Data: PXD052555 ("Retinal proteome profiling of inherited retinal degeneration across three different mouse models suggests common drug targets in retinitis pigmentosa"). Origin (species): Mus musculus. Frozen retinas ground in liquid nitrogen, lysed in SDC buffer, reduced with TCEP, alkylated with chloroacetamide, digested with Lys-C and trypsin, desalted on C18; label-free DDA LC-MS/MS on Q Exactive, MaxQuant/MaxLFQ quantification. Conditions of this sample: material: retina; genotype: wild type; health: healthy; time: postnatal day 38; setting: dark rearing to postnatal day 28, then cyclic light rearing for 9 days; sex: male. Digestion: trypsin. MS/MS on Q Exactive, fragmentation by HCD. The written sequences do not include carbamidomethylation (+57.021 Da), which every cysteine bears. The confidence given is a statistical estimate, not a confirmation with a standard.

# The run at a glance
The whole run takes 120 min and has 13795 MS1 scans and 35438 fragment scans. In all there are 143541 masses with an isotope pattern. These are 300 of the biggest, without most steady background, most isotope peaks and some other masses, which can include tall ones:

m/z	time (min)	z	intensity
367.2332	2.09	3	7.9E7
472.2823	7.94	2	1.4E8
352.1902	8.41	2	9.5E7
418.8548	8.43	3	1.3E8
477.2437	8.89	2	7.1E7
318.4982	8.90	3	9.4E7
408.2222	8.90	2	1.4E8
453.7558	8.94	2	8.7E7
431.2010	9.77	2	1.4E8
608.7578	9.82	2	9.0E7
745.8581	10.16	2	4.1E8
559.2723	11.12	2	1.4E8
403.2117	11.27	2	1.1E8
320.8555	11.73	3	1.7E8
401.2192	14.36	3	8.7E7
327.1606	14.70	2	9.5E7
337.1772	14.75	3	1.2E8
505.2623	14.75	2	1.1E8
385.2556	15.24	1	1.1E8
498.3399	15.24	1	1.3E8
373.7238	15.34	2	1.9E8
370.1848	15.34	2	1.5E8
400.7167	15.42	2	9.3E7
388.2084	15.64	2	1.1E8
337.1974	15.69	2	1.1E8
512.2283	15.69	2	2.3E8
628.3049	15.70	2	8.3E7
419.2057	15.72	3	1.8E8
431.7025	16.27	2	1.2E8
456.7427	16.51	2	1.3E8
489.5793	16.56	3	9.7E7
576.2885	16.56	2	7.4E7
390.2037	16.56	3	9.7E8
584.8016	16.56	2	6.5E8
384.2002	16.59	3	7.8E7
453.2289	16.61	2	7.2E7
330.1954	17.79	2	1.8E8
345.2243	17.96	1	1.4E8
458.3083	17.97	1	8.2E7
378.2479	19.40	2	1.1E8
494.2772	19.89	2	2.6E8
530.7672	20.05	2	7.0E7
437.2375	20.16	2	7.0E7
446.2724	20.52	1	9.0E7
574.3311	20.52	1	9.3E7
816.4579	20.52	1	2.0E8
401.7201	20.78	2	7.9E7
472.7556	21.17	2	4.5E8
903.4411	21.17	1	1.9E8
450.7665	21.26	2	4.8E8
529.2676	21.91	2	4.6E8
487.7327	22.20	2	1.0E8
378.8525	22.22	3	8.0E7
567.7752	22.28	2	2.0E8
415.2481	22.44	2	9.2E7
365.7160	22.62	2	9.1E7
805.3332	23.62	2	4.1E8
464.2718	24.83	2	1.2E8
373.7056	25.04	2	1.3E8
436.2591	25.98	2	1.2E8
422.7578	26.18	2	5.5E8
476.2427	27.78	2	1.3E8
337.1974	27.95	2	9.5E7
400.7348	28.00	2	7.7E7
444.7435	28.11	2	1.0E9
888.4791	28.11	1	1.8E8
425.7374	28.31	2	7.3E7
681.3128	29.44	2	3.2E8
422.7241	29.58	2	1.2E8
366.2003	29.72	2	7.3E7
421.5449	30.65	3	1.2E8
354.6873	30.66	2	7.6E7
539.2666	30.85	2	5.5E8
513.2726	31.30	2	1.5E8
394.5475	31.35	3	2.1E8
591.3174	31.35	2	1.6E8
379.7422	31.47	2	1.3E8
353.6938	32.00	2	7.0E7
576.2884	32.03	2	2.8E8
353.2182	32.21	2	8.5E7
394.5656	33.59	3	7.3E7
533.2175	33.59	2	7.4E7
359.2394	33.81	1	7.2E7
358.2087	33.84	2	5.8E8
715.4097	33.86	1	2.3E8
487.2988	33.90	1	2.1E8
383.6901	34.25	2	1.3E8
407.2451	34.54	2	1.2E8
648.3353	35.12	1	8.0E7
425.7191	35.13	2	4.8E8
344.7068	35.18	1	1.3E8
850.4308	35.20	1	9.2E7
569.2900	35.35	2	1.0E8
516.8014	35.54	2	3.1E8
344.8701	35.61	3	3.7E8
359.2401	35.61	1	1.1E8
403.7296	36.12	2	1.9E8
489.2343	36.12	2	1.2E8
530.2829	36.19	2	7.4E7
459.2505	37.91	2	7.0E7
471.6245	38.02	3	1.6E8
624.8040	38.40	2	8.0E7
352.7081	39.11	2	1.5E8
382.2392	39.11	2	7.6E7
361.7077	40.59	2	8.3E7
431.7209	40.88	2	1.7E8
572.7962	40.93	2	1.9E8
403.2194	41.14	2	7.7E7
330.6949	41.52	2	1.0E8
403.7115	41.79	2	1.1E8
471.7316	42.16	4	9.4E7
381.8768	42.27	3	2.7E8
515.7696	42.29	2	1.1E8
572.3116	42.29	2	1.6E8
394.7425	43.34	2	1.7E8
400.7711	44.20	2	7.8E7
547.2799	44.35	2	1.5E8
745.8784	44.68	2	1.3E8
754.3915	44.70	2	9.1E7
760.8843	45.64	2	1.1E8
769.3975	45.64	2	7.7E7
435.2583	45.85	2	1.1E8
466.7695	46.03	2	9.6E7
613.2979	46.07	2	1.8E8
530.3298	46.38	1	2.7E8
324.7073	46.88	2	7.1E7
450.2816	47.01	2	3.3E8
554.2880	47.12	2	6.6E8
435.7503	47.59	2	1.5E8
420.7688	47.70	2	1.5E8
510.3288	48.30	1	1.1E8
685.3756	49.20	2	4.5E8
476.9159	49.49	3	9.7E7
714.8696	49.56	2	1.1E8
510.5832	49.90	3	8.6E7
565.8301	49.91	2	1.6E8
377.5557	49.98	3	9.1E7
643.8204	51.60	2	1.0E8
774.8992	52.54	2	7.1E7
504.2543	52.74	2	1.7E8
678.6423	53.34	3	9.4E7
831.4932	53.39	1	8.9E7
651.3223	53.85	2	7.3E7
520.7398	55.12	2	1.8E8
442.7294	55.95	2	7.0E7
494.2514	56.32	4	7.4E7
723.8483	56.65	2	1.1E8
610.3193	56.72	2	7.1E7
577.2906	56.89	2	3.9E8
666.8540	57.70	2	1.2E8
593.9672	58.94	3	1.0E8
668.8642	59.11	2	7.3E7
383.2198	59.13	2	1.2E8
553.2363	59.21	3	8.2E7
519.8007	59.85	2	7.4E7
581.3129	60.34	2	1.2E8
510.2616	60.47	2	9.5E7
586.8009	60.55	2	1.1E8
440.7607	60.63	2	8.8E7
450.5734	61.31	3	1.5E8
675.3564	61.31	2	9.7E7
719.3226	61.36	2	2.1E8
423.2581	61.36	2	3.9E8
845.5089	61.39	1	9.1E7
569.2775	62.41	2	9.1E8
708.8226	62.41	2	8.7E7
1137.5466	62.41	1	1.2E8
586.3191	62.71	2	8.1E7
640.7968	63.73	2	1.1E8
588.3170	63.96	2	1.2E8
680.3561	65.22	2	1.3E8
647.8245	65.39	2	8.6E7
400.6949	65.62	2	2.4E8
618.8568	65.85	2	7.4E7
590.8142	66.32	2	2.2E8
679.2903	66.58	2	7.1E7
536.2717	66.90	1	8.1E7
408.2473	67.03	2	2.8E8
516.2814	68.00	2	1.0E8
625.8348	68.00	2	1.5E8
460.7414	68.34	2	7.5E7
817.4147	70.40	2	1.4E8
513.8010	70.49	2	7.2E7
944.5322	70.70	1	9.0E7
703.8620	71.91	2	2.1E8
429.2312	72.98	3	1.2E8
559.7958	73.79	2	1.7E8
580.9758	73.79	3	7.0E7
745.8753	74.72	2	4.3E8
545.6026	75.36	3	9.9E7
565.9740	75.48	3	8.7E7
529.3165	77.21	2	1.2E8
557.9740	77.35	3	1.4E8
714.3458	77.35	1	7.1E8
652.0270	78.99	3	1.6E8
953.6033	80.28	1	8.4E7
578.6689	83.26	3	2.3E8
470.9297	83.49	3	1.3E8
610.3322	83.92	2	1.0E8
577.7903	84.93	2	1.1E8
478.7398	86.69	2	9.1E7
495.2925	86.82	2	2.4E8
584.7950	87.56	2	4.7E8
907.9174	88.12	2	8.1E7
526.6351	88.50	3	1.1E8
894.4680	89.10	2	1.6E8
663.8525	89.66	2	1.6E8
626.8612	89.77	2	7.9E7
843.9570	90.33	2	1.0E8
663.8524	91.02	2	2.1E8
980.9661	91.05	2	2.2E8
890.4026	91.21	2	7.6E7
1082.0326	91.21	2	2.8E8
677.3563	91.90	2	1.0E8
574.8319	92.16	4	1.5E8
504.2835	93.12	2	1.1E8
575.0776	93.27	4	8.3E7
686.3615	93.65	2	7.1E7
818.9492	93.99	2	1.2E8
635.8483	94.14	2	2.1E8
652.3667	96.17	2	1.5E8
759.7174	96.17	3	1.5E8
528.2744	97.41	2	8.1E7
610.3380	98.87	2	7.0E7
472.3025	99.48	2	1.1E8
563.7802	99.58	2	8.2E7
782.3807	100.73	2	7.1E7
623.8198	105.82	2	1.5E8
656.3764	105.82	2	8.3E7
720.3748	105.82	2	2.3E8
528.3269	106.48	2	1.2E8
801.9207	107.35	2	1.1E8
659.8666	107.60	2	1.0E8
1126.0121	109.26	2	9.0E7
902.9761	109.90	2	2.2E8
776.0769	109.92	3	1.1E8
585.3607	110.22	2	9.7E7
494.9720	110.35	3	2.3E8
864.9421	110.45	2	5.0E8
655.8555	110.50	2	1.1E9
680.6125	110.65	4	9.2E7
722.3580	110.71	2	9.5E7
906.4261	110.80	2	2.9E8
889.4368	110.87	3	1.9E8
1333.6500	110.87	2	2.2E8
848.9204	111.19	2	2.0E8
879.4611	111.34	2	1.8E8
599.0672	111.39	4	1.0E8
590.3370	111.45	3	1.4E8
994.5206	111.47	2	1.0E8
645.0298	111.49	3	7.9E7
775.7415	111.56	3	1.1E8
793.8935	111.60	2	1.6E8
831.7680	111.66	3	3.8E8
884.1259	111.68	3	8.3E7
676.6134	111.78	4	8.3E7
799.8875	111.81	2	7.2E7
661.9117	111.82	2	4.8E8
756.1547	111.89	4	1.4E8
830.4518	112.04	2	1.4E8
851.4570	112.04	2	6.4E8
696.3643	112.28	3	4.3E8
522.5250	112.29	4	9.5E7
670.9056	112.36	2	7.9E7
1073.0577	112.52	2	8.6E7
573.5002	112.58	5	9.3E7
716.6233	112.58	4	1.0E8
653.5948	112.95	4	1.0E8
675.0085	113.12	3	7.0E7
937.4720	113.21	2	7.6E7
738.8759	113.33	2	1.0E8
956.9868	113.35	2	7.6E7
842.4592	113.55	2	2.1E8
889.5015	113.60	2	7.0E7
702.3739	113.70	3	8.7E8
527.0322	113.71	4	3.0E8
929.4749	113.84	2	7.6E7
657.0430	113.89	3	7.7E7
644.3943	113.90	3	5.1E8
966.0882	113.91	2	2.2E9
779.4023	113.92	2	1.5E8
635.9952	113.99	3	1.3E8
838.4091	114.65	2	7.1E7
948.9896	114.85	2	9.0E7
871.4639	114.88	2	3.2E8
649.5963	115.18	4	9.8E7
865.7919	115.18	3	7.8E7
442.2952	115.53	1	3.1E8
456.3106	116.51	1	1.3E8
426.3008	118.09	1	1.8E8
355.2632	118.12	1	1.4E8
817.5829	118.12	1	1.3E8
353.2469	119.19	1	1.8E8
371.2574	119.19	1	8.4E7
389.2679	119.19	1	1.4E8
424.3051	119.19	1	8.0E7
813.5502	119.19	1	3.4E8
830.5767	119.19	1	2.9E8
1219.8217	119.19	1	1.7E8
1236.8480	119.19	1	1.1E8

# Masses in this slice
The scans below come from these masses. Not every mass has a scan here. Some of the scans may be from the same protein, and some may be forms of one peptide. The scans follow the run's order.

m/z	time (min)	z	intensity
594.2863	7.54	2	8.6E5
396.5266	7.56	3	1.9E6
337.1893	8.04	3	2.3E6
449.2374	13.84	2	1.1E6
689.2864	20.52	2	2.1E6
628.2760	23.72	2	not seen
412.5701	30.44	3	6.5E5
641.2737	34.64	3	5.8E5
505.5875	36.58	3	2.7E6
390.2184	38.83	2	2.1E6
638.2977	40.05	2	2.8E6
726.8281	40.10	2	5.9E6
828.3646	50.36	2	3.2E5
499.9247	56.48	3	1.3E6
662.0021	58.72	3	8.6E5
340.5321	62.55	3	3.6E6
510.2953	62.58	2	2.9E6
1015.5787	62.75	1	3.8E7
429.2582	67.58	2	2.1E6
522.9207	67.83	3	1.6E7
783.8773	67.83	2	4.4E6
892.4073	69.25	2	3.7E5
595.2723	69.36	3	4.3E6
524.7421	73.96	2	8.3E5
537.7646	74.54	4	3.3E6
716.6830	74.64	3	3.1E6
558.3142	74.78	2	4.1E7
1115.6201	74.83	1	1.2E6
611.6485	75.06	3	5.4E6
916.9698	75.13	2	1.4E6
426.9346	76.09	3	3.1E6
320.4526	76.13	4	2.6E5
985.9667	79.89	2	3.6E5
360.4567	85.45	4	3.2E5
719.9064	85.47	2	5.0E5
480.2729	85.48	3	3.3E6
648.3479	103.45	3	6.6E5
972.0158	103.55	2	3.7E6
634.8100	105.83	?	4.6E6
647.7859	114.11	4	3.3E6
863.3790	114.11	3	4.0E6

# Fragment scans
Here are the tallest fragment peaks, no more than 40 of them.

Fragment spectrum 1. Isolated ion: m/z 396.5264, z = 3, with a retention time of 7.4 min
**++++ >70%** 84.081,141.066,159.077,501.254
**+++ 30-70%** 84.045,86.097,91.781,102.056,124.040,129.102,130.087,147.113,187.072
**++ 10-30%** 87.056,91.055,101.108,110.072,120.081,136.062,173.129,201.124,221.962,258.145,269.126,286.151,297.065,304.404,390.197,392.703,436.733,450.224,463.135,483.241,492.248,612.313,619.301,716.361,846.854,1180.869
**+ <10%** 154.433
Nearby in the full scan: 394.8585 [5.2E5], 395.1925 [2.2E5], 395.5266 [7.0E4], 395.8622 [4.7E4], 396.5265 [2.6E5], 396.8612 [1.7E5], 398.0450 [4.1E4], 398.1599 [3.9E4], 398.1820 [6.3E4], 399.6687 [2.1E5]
Peak annotations:
m/z 147.113: y1
m/z 390.197: y3
m/z 619.301: y5
m/z 716.361: y6
m/z 436.733: y7^2
m/z 501.254: y8^2
m/z 187.072: b2
m/z 129.102: y1-H2O
m/z 130.087: y1-NH3
m/z 258.145: y2-H2O
m/z 492.248: y8-H2O^2
m/z 159.077: a2
m/z 84.045: imm E-H2O
m/z 84.081: imm K-NH3
m/z 87.056: imm N
m/z 101.108: imm K
m/z 102.056: imm E
Leading candidate: GEERPTQNEK
Estimated confidence: 0.99
Alternatives: none found

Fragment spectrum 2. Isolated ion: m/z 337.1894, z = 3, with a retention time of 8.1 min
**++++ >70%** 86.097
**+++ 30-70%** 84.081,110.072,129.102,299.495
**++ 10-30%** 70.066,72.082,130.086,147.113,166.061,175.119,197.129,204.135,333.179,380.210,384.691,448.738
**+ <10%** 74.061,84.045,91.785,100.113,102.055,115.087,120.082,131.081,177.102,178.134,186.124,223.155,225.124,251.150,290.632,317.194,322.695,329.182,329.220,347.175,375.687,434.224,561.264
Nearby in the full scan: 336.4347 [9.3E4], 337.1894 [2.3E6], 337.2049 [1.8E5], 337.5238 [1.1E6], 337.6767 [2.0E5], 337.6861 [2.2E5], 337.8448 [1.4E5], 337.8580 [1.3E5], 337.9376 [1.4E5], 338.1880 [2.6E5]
Peak annotations:
m/z 147.113: y1
m/z 74.061: y1^2
m/z 204.135: y2
m/z 322.695: y6^2
m/z 380.210: y7^2
m/z 448.738: y8^2
m/z 299.495: y8^3
m/z 251.150: b2
m/z 347.175: b6^2
m/z 129.102: y1-H2O
m/z 130.086: y1-NH3
m/z 186.124: y2-H2O
m/z 223.155: a2
m/z 84.081: imm K-NH3
m/z 86.097: imm L/I
m/z 110.072: imm H
Leading candidate: IHDRGNIGK
Estimated confidence: 0.99
Alternatives: none found

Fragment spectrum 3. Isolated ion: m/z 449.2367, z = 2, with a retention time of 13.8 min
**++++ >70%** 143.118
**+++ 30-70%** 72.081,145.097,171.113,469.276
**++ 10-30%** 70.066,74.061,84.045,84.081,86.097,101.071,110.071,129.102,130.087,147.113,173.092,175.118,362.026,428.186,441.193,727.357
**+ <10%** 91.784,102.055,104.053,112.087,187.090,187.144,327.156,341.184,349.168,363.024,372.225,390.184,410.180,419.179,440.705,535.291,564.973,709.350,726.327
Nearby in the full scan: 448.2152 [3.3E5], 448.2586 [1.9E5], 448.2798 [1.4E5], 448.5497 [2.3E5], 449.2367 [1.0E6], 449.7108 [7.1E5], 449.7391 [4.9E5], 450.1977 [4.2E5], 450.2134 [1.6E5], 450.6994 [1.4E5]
Peak annotations:
m/z 147.113: y1
m/z 372.225: y3
m/z 469.276: y4
m/z 727.357: y6
m/z 171.113: b2
m/z 129.102: y1-H2O
m/z 130.087: y1-NH3
m/z 709.350: y6-H2O
m/z 143.118: a2
m/z 70.066: imm P
m/z 72.081: imm V
m/z 84.045: imm E-H2O
m/z 84.081: imm K-NH3
m/z 101.071: imm Q
m/z 102.055: imm E
Leading candidate: AVEEPPQK
Estimated confidence: 0.99
Alternatives: none found

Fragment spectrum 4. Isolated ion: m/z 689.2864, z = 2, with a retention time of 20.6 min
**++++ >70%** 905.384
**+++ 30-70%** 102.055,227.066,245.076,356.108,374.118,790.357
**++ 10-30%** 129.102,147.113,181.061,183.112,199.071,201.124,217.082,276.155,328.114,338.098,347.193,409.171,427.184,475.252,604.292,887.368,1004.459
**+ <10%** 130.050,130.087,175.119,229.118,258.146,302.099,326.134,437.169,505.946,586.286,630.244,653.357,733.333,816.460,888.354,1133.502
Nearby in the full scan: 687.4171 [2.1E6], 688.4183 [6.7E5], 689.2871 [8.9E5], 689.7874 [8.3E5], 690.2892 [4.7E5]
Peak annotations:
m/z 147.113: y1
m/z 276.155: y2
m/z 347.193: y3
m/z 475.252: y4
m/z 604.292: y5
m/z 733.333: y6
m/z 790.357: y7
m/z 905.384: y8
m/z 1004.459: y9
m/z 1133.502: y10
m/z 245.076: b2
m/z 374.118: b3
m/z 129.102: y1-H2O
m/z 130.087: y1-NH3
m/z 258.146: y2-H2O
m/z 586.286: y5-H2O
m/z 887.368: y8-H2O
m/z 888.354: y8-NH3
m/z 227.066: b2-H2O
m/z 356.108: b3-H2O
m/z 102.055: a1
m/z 217.082: a2
m/z 201.124: int EV-CO
m/z 229.118: int EV
m/z 302.099: int DGE
Leading candidate: EDEVDGEEQAEK
Estimated confidence: 0.99
Alternatives: none found

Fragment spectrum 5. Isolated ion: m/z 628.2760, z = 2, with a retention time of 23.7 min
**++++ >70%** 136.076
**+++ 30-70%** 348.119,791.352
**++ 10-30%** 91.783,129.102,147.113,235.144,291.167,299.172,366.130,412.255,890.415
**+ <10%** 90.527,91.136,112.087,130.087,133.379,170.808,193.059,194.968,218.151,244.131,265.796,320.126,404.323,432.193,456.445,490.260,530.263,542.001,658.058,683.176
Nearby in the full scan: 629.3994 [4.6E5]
Peak annotations: no assignments
Leading candidate: no reliable match

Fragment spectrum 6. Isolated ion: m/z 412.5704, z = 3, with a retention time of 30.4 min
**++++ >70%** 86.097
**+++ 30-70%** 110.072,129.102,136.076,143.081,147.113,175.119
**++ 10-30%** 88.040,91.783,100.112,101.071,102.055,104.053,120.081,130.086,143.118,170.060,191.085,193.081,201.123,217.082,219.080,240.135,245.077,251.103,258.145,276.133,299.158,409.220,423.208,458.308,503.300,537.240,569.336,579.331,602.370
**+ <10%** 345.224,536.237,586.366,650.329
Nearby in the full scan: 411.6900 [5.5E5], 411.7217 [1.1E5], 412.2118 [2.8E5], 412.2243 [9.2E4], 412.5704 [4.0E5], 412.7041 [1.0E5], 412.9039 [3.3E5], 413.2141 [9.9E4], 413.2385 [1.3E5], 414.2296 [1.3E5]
Peak annotations:
m/z 175.119: y1
m/z 345.224: y3
m/z 458.308: y4
m/z 586.366: y5
m/z 423.208: b3
m/z 650.329: b5
m/z 569.336: y5-NH3
m/z 102.055: a1
m/z 86.097: imm L/I
m/z 101.071: imm Q
m/z 110.072: imm H
Leading candidate: ERHQVQLLGR
Estimated confidence: 0.99
Alternatives: none found

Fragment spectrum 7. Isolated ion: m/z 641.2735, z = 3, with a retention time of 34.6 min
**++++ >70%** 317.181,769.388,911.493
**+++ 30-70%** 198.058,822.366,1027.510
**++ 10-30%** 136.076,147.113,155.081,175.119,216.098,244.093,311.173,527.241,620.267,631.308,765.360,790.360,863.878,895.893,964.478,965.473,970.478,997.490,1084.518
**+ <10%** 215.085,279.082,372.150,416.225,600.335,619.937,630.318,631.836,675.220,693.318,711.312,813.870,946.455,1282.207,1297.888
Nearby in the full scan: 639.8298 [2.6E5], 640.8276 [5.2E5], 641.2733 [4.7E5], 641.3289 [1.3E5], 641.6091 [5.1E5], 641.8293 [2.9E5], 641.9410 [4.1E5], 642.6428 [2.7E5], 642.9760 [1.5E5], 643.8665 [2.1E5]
Peak annotations:
m/z 147.113: y1
m/z 997.490: y8
m/z 1084.518: y9
m/z 822.366: y14^2
m/z 895.893: y15^2
m/z 279.082: b2
m/z 675.220: b6
m/z 863.878: y15-CH4SO^2
m/z 215.085: b2-CH4SO
m/z 619.937: parent-CH4SO^3
m/z 136.076: imm Y
m/z 620.267: parent-CH4SO^3+i
Leading candidate: MM[+15.9949]N[+0.9840]GSHYSYSESRVEK
Estimated confidence: 0.35
Alternatives: M[+15.9949]MN[+0.9840]GSHYSYSESRVEK - 0.20
Localization is not certain.

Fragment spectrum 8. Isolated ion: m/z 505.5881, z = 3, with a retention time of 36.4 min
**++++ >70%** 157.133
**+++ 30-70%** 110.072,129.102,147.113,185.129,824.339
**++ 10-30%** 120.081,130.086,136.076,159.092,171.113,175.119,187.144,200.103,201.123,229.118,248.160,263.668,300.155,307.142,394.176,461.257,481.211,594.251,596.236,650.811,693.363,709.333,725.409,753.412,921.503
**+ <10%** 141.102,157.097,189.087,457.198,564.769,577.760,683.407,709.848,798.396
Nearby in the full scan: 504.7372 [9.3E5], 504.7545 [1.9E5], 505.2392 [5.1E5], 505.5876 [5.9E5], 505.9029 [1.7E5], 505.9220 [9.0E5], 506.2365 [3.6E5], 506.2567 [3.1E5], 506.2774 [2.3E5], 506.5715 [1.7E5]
Peak annotations:
m/z 147.113: y1
m/z 248.160: y2
m/z 753.412: y6
m/z 921.503: y8
m/z 461.257: y8^2
m/z 457.198: b4
m/z 594.251: b5
m/z 577.760: b10^2
m/z 129.102: y1-H2O
m/z 130.086: y1-NH3
m/z 171.113: a2
m/z 300.155: a3
m/z 110.072: imm H
m/z 136.076: imm Y
Leading candidate: PTEEHPAYTQITK
Estimated confidence: 0.99
Alternatives: none found

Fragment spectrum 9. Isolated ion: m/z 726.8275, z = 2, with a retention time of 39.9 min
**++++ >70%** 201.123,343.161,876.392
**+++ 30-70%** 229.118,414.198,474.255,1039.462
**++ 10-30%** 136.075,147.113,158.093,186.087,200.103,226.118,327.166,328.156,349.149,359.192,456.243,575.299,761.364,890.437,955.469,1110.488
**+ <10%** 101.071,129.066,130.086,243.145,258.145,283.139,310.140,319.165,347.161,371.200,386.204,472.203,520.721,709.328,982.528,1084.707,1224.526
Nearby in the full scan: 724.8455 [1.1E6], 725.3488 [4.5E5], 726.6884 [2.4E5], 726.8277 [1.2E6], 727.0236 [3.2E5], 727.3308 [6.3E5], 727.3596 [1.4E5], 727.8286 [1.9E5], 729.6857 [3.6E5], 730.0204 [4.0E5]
Peak annotations:
m/z 147.113: y1
m/z 474.255: y4
m/z 575.299: y5
m/z 761.364: y7
m/z 876.392: y8
m/z 1039.462: y9
m/z 1110.488: y10
m/z 1224.526: y11
m/z 229.118: b2
m/z 343.161: b3
m/z 414.198: b4
m/z 130.086: y1-NH3
m/z 258.145: y2-H2O
m/z 359.192: y3-H2O
m/z 456.243: y4-H2O
m/z 201.123: a2
m/z 386.204: a4
m/z 158.093: int NA-CO
m/z 186.087: int NA
m/z 349.149: int NAY
m/z 136.075: imm Y
Leading candidate: DINAYN[+0.9840]GETPTEK
Estimated confidence: 0.99
Alternatives: none found

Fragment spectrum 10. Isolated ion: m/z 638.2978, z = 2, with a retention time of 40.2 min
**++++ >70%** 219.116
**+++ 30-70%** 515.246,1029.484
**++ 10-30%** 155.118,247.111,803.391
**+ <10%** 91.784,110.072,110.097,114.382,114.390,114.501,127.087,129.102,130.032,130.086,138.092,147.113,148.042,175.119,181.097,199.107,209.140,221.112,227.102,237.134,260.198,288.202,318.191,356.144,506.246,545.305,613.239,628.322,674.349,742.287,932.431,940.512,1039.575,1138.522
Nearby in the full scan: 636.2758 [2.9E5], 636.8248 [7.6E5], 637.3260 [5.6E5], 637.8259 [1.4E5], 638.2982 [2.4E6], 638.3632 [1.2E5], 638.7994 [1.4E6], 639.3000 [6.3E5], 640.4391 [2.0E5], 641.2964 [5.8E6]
Peak annotations:
m/z 175.119: y1
m/z 288.202: y2
m/z 545.305: y4
m/z 674.349: y5
m/z 803.391: y6
m/z 932.431: y7
m/z 1029.484: y8
m/z 515.246: y8^2
m/z 247.111: b2
m/z 219.116: a2
m/z 199.107: int PE-CO
m/z 227.102: int PE
m/z 356.144: int PEE
m/z 742.287: int PEEEQE
Leading candidate: M[+15.9949]VPEEEQELR
Estimated confidence: 0.99
Alternatives: none found

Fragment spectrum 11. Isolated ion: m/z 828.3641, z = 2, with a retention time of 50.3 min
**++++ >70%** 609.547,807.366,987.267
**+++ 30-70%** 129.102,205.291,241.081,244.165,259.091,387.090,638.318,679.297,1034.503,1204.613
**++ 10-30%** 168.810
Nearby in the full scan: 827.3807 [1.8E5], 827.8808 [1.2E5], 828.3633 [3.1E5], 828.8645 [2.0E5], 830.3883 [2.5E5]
Peak annotations:
m/z 244.165: y2
m/z 679.297: y6
m/z 807.366: y7
m/z 1034.503: y9
m/z 259.091: b2
m/z 129.102: y1-H2O
m/z 241.081: b2-H2O
Leading candidate: EEESFNIQNSM[+15.9949]SPK
Estimated confidence: 0.90
Alternatives: none found

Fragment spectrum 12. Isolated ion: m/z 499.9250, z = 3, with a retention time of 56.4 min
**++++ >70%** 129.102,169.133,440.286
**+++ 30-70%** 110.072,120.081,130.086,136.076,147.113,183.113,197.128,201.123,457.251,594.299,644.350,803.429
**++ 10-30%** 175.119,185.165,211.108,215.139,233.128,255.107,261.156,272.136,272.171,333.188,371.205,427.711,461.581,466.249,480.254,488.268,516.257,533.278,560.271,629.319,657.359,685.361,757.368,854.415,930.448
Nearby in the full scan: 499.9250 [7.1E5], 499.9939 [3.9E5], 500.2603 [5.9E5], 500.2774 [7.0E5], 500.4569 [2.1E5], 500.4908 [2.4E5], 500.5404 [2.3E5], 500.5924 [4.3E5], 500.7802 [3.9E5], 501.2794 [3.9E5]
Peak annotations:
m/z 175.119: y1
m/z 333.188: y3
m/z 480.254: y4
m/z 594.299: y5
m/z 757.368: y6
m/z 854.415: y7
m/z 427.711: y7^2
m/z 461.581: y11^3
m/z 272.136: b2
m/z 516.257: b4
m/z 644.350: b5
m/z 371.205: b6^2
m/z 255.107: b2-NH3
m/z 120.081: imm F
m/z 136.076: imm Y
Leading candidate: DRPFKPYNFSAR
Estimated confidence: 0.99
Alternatives: none found

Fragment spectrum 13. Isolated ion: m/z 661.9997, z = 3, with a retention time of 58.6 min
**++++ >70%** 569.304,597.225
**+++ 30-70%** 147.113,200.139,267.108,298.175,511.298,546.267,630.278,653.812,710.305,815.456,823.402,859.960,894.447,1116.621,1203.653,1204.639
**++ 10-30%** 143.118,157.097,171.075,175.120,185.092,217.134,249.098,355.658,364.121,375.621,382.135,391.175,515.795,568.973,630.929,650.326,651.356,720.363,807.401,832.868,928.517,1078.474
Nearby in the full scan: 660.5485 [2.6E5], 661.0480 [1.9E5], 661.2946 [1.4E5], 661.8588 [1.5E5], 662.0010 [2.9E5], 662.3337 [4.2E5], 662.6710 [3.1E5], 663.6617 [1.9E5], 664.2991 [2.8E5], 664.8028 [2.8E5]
Peak annotations:
m/z 147.113: y1
m/z 546.267: y5
m/z 815.456: y7
m/z 1116.621: y10
m/z 1203.653: y11
m/z 267.108: b2
m/z 382.135: b3
m/z 597.225: b5
m/z 710.305: b6
m/z 355.658: b6^2
m/z 391.175: b7^2
m/z 249.098: b2-H2O
m/z 364.121: b3-H2O
Leading candidate: HEDTNLASSTILRPGMNK
Estimated confidence: 0.65
Alternatives: HEDTNLASSTLLREGANR - 0.30
The evidence is split between these peptides.

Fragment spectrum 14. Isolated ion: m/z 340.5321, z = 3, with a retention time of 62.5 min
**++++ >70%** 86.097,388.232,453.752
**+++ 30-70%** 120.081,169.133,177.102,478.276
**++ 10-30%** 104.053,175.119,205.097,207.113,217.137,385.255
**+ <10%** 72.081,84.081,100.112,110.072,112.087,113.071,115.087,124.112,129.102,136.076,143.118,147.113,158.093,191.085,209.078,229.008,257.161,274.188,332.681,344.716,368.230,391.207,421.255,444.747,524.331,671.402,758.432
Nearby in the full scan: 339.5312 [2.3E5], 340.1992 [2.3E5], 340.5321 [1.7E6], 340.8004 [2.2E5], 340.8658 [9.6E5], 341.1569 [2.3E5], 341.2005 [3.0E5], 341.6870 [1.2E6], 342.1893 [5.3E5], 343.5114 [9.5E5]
Peak annotations:
m/z 175.119: y1
m/z 385.255: y3
m/z 344.716: y5^2
m/z 388.232: y6^2
m/z 453.752: y7^2
m/z 158.093: y1-NH3
m/z 368.230: y3-NH3
m/z 524.331: y4-NH3
m/z 671.402: y5-NH3
m/z 758.432: y6-NH3
m/z 444.747: y7-H2O^2
m/z 217.137: a2
m/z 391.207: int SFR
m/z 86.097: imm L/I
m/z 104.053: imm M
m/z 112.087: imm R-NH3
m/z 120.081: imm F
Leading candidate: LMSFRPIR
Estimated confidence: 0.99
Alternatives: none found

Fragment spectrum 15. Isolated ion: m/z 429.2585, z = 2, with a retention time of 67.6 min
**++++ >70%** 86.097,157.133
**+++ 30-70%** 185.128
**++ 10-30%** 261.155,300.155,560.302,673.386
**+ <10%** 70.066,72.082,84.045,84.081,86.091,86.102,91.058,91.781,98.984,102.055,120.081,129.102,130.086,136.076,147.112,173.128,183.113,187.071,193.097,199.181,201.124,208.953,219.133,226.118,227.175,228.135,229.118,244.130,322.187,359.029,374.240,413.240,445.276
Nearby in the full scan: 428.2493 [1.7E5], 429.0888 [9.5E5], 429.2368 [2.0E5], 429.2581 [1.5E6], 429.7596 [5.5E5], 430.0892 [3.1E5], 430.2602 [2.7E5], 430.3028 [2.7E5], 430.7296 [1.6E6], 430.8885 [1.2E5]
Peak annotations:
m/z 147.112: y1
m/z 261.155: y2
m/z 374.240: y3
m/z 445.276: y4
m/z 560.302: y5
m/z 673.386: y6
m/z 185.128: b2
m/z 413.240: b4
m/z 129.102: y1-H2O
m/z 130.086: y1-NH3
m/z 244.130: y2-NH3
m/z 157.133: a2
m/z 187.071: int DA
m/z 199.181: int LL-CO
m/z 201.124: int LD-CO
m/z 227.175: int LL
m/z 228.135: int LN
m/z 229.118: int LD
m/z 300.155: int LDA
m/z 84.081: imm K-NH3
m/z 86.097: imm L/I
Leading candidate: ALLDALNK
Estimated confidence: 0.99
Alternatives: none found

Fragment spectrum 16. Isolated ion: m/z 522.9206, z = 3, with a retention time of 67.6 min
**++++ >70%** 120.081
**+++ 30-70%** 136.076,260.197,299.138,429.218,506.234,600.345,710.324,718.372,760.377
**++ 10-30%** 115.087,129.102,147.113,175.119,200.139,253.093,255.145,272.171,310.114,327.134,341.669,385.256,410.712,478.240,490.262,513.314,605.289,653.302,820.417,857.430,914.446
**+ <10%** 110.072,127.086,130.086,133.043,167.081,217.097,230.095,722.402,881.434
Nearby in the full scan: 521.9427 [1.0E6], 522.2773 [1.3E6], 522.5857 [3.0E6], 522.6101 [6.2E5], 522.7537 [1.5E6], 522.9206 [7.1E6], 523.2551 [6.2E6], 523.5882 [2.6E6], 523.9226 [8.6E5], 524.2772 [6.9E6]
Peak annotations:
m/z 175.119: y1
m/z 272.171: y2
m/z 385.256: y3
m/z 513.314: y4
m/z 600.345: y5
m/z 760.377: y6
m/z 857.430: y7
m/z 429.218: y7^2
m/z 914.446: y8
m/z 253.093: b2
m/z 310.114: b3
m/z 506.234: b5
m/z 653.302: b6
m/z 710.324: b7
m/z 255.145: y2-NH3
m/z 478.240: a5
m/z 110.072: imm H
m/z 120.081: imm F
m/z 133.043: imm C(cam)
Leading candidate: DHGPVFGPCSQLPR
Estimated confidence: 0.99
Alternatives: none found

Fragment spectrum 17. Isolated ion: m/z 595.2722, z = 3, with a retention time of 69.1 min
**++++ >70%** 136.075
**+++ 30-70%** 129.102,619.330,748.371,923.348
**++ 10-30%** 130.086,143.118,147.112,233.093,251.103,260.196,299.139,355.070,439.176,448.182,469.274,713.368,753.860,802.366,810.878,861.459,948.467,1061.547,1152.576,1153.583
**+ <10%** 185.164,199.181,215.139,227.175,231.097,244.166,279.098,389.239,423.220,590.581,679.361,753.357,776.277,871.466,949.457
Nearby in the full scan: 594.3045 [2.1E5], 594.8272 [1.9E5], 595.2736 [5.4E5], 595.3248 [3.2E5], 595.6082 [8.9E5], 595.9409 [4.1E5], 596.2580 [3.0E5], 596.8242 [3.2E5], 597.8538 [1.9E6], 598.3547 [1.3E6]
Peak annotations:
m/z 147.112: y1
m/z 260.196: y2
m/z 389.239: y3
m/z 619.330: y5
m/z 748.371: y6
m/z 861.459: y7
m/z 1152.576: y10
m/z 753.357: y13^2
m/z 810.878: y14^2
m/z 279.098: b2
m/z 776.277: b7
m/z 923.348: b8
m/z 129.102: y1-H2O
m/z 130.086: y1-NH3
m/z 802.366: y14-NH3^2
m/z 251.103: a2
m/z 231.097: int ET
m/z 136.075: imm Y
m/z 753.860: y13^2+i
m/z 1153.583: y10+i
Leading candidate: YDTDHSGFIETEELK
Estimated confidence: 0.99
Alternatives: none found

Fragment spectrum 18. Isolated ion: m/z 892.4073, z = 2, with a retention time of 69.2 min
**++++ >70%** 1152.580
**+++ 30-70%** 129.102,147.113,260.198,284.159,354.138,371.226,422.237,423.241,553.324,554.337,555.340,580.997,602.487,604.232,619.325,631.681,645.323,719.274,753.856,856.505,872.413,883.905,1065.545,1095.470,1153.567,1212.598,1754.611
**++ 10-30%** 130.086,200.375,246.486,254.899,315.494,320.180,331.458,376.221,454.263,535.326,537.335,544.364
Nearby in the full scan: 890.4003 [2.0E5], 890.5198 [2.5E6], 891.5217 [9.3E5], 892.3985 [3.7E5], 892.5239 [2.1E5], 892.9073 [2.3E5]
The same neutral mass as scan 17, in a different charge state and at about the same time. Recurring here: scan 17's y1, y2, y5 and y10.
Peak annotations:
m/z 147.113: y1
m/z 260.198: y2
m/z 619.325: y5
m/z 1065.545: y9
m/z 1152.580: y10
m/z 645.323: y11^2
m/z 129.102: y1-H2O
m/z 130.086: y1-NH3
m/z 371.226: y3-H2O
Leading candidate: YDTDHSGFIETEELK
Estimated confidence: 0.90
Alternatives: none found

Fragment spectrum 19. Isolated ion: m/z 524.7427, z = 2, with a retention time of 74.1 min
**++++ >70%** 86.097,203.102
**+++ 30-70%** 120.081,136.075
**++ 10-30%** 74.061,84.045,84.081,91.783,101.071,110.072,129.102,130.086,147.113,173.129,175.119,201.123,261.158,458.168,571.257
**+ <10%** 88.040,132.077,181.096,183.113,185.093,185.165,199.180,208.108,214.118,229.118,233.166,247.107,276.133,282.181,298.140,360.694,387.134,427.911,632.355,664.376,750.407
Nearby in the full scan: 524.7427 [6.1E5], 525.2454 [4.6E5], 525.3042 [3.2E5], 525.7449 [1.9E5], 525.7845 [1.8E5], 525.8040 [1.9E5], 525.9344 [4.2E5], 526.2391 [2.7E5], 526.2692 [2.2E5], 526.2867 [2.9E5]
Peak annotations:
m/z 203.102: y2
m/z 387.134: b3
m/z 458.168: b4
m/z 571.257: b5
m/z 88.040: y1-H2O
m/z 185.093: y2-H2O
m/z 233.166: int LF-CO
m/z 261.158: int LF
m/z 276.133: int FQ
m/z 298.140: int PEA
m/z 84.045: imm E-H2O
m/z 86.097: imm L/I
m/z 101.071: imm Q
m/z 120.081: imm F
Leading candidate: CPEALFQPS
Estimated confidence: 0.85
Alternatives: CPEAIFQPS - 0.10
The sequence fits with Ile and with Leu.

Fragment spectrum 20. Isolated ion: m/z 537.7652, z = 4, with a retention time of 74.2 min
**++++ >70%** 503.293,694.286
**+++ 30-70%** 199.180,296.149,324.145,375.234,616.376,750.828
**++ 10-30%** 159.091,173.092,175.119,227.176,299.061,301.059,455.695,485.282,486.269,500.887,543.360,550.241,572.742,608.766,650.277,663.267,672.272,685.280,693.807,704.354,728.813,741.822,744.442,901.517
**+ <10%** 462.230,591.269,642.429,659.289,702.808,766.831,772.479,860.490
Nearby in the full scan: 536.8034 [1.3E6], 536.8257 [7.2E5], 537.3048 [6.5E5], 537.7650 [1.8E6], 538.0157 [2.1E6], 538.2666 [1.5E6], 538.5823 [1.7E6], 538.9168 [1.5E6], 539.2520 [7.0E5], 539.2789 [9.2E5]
Peak annotations:
m/z 175.119: y1
m/z 375.234: y3
m/z 503.293: y4
m/z 616.376: y5
m/z 744.442: y6
m/z 324.145: b2
m/z 550.241: b4
m/z 608.766: b10^2
m/z 659.289: b11^2
m/z 702.808: b12^2
m/z 766.831: b13^2
m/z 485.282: y4-H2O
m/z 486.269: y4-NH3
m/z 693.807: b12-H2O^2
m/z 296.149: a2
m/z 159.091: imm W
Leading candidate: HWPEWGSHAQTSQIQSIR
Estimated confidence: 0.99
Alternatives: none found

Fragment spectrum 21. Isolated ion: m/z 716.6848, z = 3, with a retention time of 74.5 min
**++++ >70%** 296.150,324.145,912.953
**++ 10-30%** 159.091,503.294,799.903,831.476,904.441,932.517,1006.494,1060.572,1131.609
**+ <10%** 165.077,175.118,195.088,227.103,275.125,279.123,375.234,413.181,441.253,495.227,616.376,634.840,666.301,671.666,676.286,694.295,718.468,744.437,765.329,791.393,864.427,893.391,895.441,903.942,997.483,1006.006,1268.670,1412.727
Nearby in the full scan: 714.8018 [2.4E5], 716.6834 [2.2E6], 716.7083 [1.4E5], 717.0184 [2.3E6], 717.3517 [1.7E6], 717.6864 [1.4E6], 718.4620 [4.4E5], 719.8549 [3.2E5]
Same neutral mass as scan 20, in a different charge state and at about the same time. Recurring here: scan 20's b2, y1, y3, y4, y5 and y6.
Peak annotations:
m/z 175.118: y1
m/z 375.234: y3
m/z 503.294: y4
m/z 616.376: y5
m/z 744.437: y6
m/z 831.476: y7
m/z 932.517: y8
m/z 1060.572: y9
m/z 1131.609: y10
m/z 1268.670: y11
m/z 634.840: y11^2
m/z 1412.727: y13
m/z 799.903: y14^2
m/z 864.427: y15^2
m/z 912.953: y16^2
m/z 1006.006: y17^2
m/z 324.145: b2
m/z 791.393: y14-NH3^2
m/z 903.942: y16-H2O^2
m/z 904.441: y16-NH3^2
m/z 997.483: y17-NH3^2
m/z 694.295: b12-NH3^2
m/z 296.150: a2
m/z 227.103: int PE
m/z 413.181: int WPE
m/z 159.091: imm W
Leading candidate: HWPEWGSHAQTSQIQSIR
Estimated confidence: 0.99
Alternatives: none found

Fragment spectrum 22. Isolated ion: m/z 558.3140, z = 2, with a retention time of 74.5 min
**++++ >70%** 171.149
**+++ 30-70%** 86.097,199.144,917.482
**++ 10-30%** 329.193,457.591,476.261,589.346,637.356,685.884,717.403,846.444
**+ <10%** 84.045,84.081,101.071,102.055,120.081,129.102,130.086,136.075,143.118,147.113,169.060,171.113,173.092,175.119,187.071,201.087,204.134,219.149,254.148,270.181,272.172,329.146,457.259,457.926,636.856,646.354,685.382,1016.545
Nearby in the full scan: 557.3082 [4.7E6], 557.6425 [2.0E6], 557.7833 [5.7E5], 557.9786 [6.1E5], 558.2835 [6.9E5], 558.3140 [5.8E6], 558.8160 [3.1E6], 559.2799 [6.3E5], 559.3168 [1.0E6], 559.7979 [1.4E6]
Peak annotations:
m/z 175.119: y1
m/z 272.172: y2
m/z 329.193: y3
m/z 476.261: y4
m/z 589.346: y5
m/z 717.403: y6
m/z 846.444: y7
m/z 917.482: y8
m/z 1016.545: y9
m/z 199.144: b2
m/z 270.181: b3
m/z 171.149: a2
m/z 143.118: int VA-CO
m/z 171.113: int VA
m/z 173.092: int AE-CO
m/z 201.087: int AE
m/z 329.146: int AEQ
m/z 84.045: imm E-H2O
m/z 86.097: imm L/I
m/z 101.071: imm Q
m/z 102.055: imm E
m/z 120.081: imm F
Leading candidate: VVAEQLFGPR
Estimated confidence: 0.99
Alternatives: none found

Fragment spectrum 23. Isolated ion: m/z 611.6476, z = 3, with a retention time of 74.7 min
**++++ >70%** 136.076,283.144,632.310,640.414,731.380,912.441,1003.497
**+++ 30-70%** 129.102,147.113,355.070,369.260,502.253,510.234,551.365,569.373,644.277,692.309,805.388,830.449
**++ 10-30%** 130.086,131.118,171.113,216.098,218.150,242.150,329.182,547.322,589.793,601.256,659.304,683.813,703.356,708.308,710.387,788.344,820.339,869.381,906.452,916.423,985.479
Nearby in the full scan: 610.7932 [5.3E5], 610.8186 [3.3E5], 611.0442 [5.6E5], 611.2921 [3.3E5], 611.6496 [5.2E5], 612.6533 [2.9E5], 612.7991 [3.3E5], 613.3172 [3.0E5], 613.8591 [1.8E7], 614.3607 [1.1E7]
Peak annotations:
m/z 147.113: y1
m/z 218.150: y2
m/z 692.309: y6
m/z 805.388: y7
m/z 906.452: y8
m/z 1003.497: y9
m/z 502.253: y9^2
m/z 632.310: b6
m/z 731.380: b7
m/z 830.449: b8
m/z 129.102: y1-H2O
m/z 130.086: y1-NH3
m/z 329.182: y3-H2O
m/z 985.479: y9-H2O
Leading candidate: KGESVMVVPTLSEEEAK
Estimated confidence: 0.99
Alternatives: none found

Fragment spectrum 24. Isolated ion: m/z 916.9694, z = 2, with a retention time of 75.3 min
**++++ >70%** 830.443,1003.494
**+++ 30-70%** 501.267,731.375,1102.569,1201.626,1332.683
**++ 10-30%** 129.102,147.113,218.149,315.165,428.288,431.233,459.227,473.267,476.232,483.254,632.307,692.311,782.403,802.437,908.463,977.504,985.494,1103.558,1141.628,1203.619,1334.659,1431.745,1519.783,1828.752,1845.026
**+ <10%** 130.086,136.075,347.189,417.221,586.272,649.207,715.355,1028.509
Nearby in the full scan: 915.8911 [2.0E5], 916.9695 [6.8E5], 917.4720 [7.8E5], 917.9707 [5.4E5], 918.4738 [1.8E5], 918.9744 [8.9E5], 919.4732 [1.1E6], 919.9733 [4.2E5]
Same neutral mass as scan 23, in a different charge state. Shared peaks include scan 23's b6, b7, b8, y1, y2, y6 and y9.
Peak annotations:
m/z 147.113: y1
m/z 218.149: y2
m/z 347.189: y3
m/z 476.232: y4
m/z 692.311: y6
m/z 1003.494: y9
m/z 1102.569: y10
m/z 1201.626: y11
m/z 1332.683: y12
m/z 1431.745: y13
m/z 315.165: b3
m/z 501.267: b5
m/z 632.307: b6
m/z 731.375: b7
m/z 830.443: b8
m/z 1141.628: b11
m/z 129.102: y1-H2O
m/z 130.086: y1-NH3
m/z 985.494: y9-H2O
m/z 483.254: b5-H2O
m/z 908.463: parent-NH3^2
Leading candidate: KGESVMVVPTLSEEEAK
Estimated confidence: 0.99
Alternatives: none found

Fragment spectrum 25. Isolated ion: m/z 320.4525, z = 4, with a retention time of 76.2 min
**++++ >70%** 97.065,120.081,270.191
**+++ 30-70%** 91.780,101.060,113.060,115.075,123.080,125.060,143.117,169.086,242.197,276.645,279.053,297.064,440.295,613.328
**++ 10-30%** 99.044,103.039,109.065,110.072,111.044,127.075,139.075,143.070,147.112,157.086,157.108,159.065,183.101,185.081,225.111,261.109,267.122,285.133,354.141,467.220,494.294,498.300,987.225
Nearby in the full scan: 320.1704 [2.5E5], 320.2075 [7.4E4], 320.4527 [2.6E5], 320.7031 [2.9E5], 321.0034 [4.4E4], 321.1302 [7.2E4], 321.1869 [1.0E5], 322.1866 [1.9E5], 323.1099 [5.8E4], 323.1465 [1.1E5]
Peak annotations:
m/z 147.112: y1
m/z 498.300: y4
m/z 613.328: y5
m/z 270.191: b2
m/z 440.295: b4
m/z 242.197: a2
m/z 110.072: imm H
Leading candidate: RILGLLDTHLK
Estimated confidence: 0.99
Alternatives: none found

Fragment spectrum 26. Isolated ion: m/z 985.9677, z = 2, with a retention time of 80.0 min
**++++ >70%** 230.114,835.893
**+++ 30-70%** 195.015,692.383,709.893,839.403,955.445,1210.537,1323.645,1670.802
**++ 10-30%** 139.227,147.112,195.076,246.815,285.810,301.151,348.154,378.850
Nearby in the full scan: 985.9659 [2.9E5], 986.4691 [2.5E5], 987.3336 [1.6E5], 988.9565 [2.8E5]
Peak annotations:
m/z 147.112: y1
m/z 839.403: y7
m/z 1210.537: y10
m/z 1323.645: y11
m/z 1670.802: y14
m/z 835.893: y14^2
m/z 230.114: b2
m/z 301.151: b3
m/z 348.154: int PSY
Leading candidate: TQAPSYLQQN[+0.9840]GVQNYMK
Estimated confidence: 0.85
Alternatives: none found

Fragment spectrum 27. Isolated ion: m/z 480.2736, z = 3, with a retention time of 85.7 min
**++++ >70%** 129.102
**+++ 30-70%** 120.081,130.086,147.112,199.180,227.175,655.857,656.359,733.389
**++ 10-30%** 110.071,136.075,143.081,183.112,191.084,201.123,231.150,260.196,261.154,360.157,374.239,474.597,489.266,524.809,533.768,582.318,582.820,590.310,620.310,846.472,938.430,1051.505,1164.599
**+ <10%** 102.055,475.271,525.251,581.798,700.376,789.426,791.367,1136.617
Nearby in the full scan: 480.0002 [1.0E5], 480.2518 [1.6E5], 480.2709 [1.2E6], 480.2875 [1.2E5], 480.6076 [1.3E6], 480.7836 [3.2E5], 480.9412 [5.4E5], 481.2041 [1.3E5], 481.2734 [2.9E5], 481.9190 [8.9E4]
Peak annotations:
m/z 147.112: y1
m/z 260.196: y2
m/z 475.271: y8^2
m/z 524.809: y9^2
m/z 582.318: y10^2
m/z 655.857: y11^2
m/z 533.768: b9^2
m/z 590.310: b10^2
m/z 129.102: y1-H2O
m/z 130.086: y1-NH3
m/z 525.251: b9-NH3^2
m/z 581.798: b10-NH3^2
m/z 474.597: parent-NH3^3
m/z 102.055: imm E
m/z 120.081: imm F
m/z 136.075: imm Y
m/z 582.820: y10^2+i
m/z 656.359: y11^2+i
Leading candidate: KFDVGRAYELLK
Estimated confidence: 0.99
Alternatives: none found
Apparently also in the isolation window: ILLMDLNK, charge 2, m/z 480.28; its peaks: b2 227.175, y2 261.154, y3 374.239, y4 489.266, y5 620.310, y6 733.389, y7 846.472

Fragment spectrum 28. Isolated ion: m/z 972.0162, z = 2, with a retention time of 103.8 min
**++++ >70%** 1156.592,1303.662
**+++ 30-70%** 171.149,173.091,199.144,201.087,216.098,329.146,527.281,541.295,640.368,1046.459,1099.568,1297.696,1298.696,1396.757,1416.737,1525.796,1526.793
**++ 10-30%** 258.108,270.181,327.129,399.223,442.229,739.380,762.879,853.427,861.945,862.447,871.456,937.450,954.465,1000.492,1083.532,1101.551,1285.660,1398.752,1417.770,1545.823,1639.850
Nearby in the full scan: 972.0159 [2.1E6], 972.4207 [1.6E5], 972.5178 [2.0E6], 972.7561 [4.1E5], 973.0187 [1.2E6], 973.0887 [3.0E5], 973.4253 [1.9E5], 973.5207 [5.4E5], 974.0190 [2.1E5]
Compared with scan 22, the neutral mass is about 827.40 Da heavier. Shared peaks include that scan's b2 and b3. Moved by the same mass: scan 22's y2 to 1099.568 (y10 here), y3 to 1156.592 (y11 here), y4 to 1303.662 (y12 here), y5 to 1416.737 (y13 here).
Peak annotations:
m/z 1099.568: y10
m/z 1156.592: y11
m/z 1303.662: y12
m/z 1416.737: y13
m/z 199.144: b2
m/z 270.181: b3
m/z 399.223: b4
m/z 527.281: b5
m/z 640.368: b6
m/z 1297.696: b12
m/z 1396.757: b13
m/z 1525.796: b14
m/z 1639.850: b15
m/z 1285.660: y12-H2O
m/z 1526.793: y14-H2O
m/z 861.945: b16-H2O^2
m/z 171.149: a2
m/z 173.091: int TA
m/z 201.087: int AE
m/z 216.098: int NT
m/z 258.108: int EQ
m/z 329.146: int AEQ
m/z 442.229: int AEQL
m/z 862.447: b16-H2O^2+i
m/z 1298.696: b12+i
Leading candidate: VVAEQLFGPRAEVENTAL
Estimated confidence: 0.99
Alternatives: none found

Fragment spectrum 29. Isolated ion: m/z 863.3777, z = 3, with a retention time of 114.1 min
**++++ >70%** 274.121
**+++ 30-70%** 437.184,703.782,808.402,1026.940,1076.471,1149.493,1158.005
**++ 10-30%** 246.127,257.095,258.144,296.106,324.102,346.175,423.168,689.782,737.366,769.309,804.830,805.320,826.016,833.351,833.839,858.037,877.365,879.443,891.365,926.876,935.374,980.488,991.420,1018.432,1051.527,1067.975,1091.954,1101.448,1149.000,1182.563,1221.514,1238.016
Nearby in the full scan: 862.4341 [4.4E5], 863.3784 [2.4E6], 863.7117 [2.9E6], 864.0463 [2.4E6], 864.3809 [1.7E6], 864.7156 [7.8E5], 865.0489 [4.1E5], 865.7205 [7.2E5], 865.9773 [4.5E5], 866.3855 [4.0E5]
Peak annotations:
m/z 737.366: y7
m/z 808.402: y8
m/z 879.443: y9
m/z 980.488: y10
m/z 1051.527: y11
m/z 1182.563: y12
m/z 877.365: y16^2
m/z 991.420: y18^2
m/z 1026.940: y19^2
m/z 1076.471: y20^2
m/z 1158.005: y21^2
m/z 1238.016: y22^2
m/z 274.121: b2
m/z 437.184: b3
m/z 258.144: y2-H2O
m/z 1018.432: y19-NH3^2
m/z 1149.000: y21-H2O^2
m/z 1149.493: y21-NH3^2
m/z 246.127: a2
m/z 296.106: int CY-CO
m/z 324.102: int CY
m/z 423.168: int CYV
Leading candidate: LCYVALDFEQEMATAASSSSLEK with a calcium ion in place of two protons (+37.947 Da) (unlocalised)
Estimated confidence: 0.90
Alternatives: none found

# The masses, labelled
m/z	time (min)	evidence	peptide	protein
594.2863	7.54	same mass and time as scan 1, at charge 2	GEERPTQNEK	Hnrnpm
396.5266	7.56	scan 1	GEERPTQNEK	Hnrnpm
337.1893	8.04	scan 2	IHDRGNIGK	Vat1l
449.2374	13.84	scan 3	AVEEPPQK	Htatsf1
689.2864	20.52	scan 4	EDEVDGEEQAEK	Cfdp1
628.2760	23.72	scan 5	unlabelled	-
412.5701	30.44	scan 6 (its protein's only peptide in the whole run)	ERHQVQLLGR	Ddx23 (rests on one peptide)
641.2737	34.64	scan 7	MM[+15.9949]N[+0.9840]GSHYSYSESRVEK (only a guess)	Park7, if the peptide is right
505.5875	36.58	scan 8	PTEEHPAYTQITK	Scamp1
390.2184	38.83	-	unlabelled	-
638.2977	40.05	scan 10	M[+15.9949]VPEEEQELR	Rlbp1
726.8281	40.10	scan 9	DINAYN[+0.9840]GETPTEK	Prdx6
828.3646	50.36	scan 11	EEESFNIQNSM[+15.9949]SPK	Cspg5
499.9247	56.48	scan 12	DRPFKPYNFSAR	Farsa
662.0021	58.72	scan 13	HEDTNLASSTILRPGMNK (uncertain)	Arr3, if the peptide is right
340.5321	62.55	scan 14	LMSFRPIR	Crybb1
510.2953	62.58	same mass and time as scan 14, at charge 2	LMSFRPIR	Crybb1
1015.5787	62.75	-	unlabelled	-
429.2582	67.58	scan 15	ALLDALNK	Rgs9bp
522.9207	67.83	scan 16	DHGPVFGPCSQLPR	Rlbp1
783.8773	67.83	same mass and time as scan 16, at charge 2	DHGPVFGPCSQLPR	Rlbp1
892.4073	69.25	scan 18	YDTDHSGFIETEELK	Calb1
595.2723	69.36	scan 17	YDTDHSGFIETEELK	Calb1
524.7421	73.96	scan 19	CPEALFQPS	Actg1 (or a close relative)
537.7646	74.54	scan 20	HWPEWGSHAQTSQIQSIR	Cryba1
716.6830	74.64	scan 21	HWPEWGSHAQTSQIQSIR	Cryba1
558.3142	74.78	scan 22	VVAEQLFGPR	Rlbp1
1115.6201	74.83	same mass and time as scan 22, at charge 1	VVAEQLFGPR	Rlbp1
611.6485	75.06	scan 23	KGESVMVVPTLSEEEAK	Prdx6
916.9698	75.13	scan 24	KGESVMVVPTLSEEEAK	Prdx6
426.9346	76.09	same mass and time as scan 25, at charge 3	RILGLLDTHLK	Eef1g
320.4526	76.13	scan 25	RILGLLDTHLK	Eef1g
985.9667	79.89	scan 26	TQAPSYLQQN[+0.9840]GVQNYMK	Cul5
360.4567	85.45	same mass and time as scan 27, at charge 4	KFDVGRAYELLK	Rlbp1
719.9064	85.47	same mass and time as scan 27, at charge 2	KFDVGRAYELLK	Rlbp1
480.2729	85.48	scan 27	KFDVGRAYELLK	Rlbp1
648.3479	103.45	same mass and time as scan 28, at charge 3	VVAEQLFGPRAEVENTAL	Rlbp1
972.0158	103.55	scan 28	VVAEQLFGPRAEVENTAL	Rlbp1
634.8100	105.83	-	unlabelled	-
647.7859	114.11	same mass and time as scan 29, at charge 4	LCYVALDFEQEMATAASSSSLEK and a calcium ion in place of two protons (+37.947 Da), position not fixed by the fragments	Actg1 (or a close relative)
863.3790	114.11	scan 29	LCYVALDFEQEMATAASSSSLEK with a calcium ion in place of two protons (+37.947 Da) (unlocalised)	Actg1 (or a close relative)

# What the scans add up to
- Scans 9, 23 and 24: 2 peptides of Peroxiredoxin-6 (Prdx6, O08709). These scans cover residues 85-97 and 183-199 of its 224 residues.
- Scans 10, 16, 22, 27 and 28: 5 peptides of Retinaldehyde-binding protein 1 (Rlbp1, Q9Z275). These scans cover residues 10-19, 29-42, 104-115 and 300-317 of its 317 residues.
- Scans 19 and 29: 2 peptides of Actin, cytoplasmic 2 (Actg1, P63260). These scans cover residues 216-238 and 257-265 of its 375 residues. Each could also come from a close relative.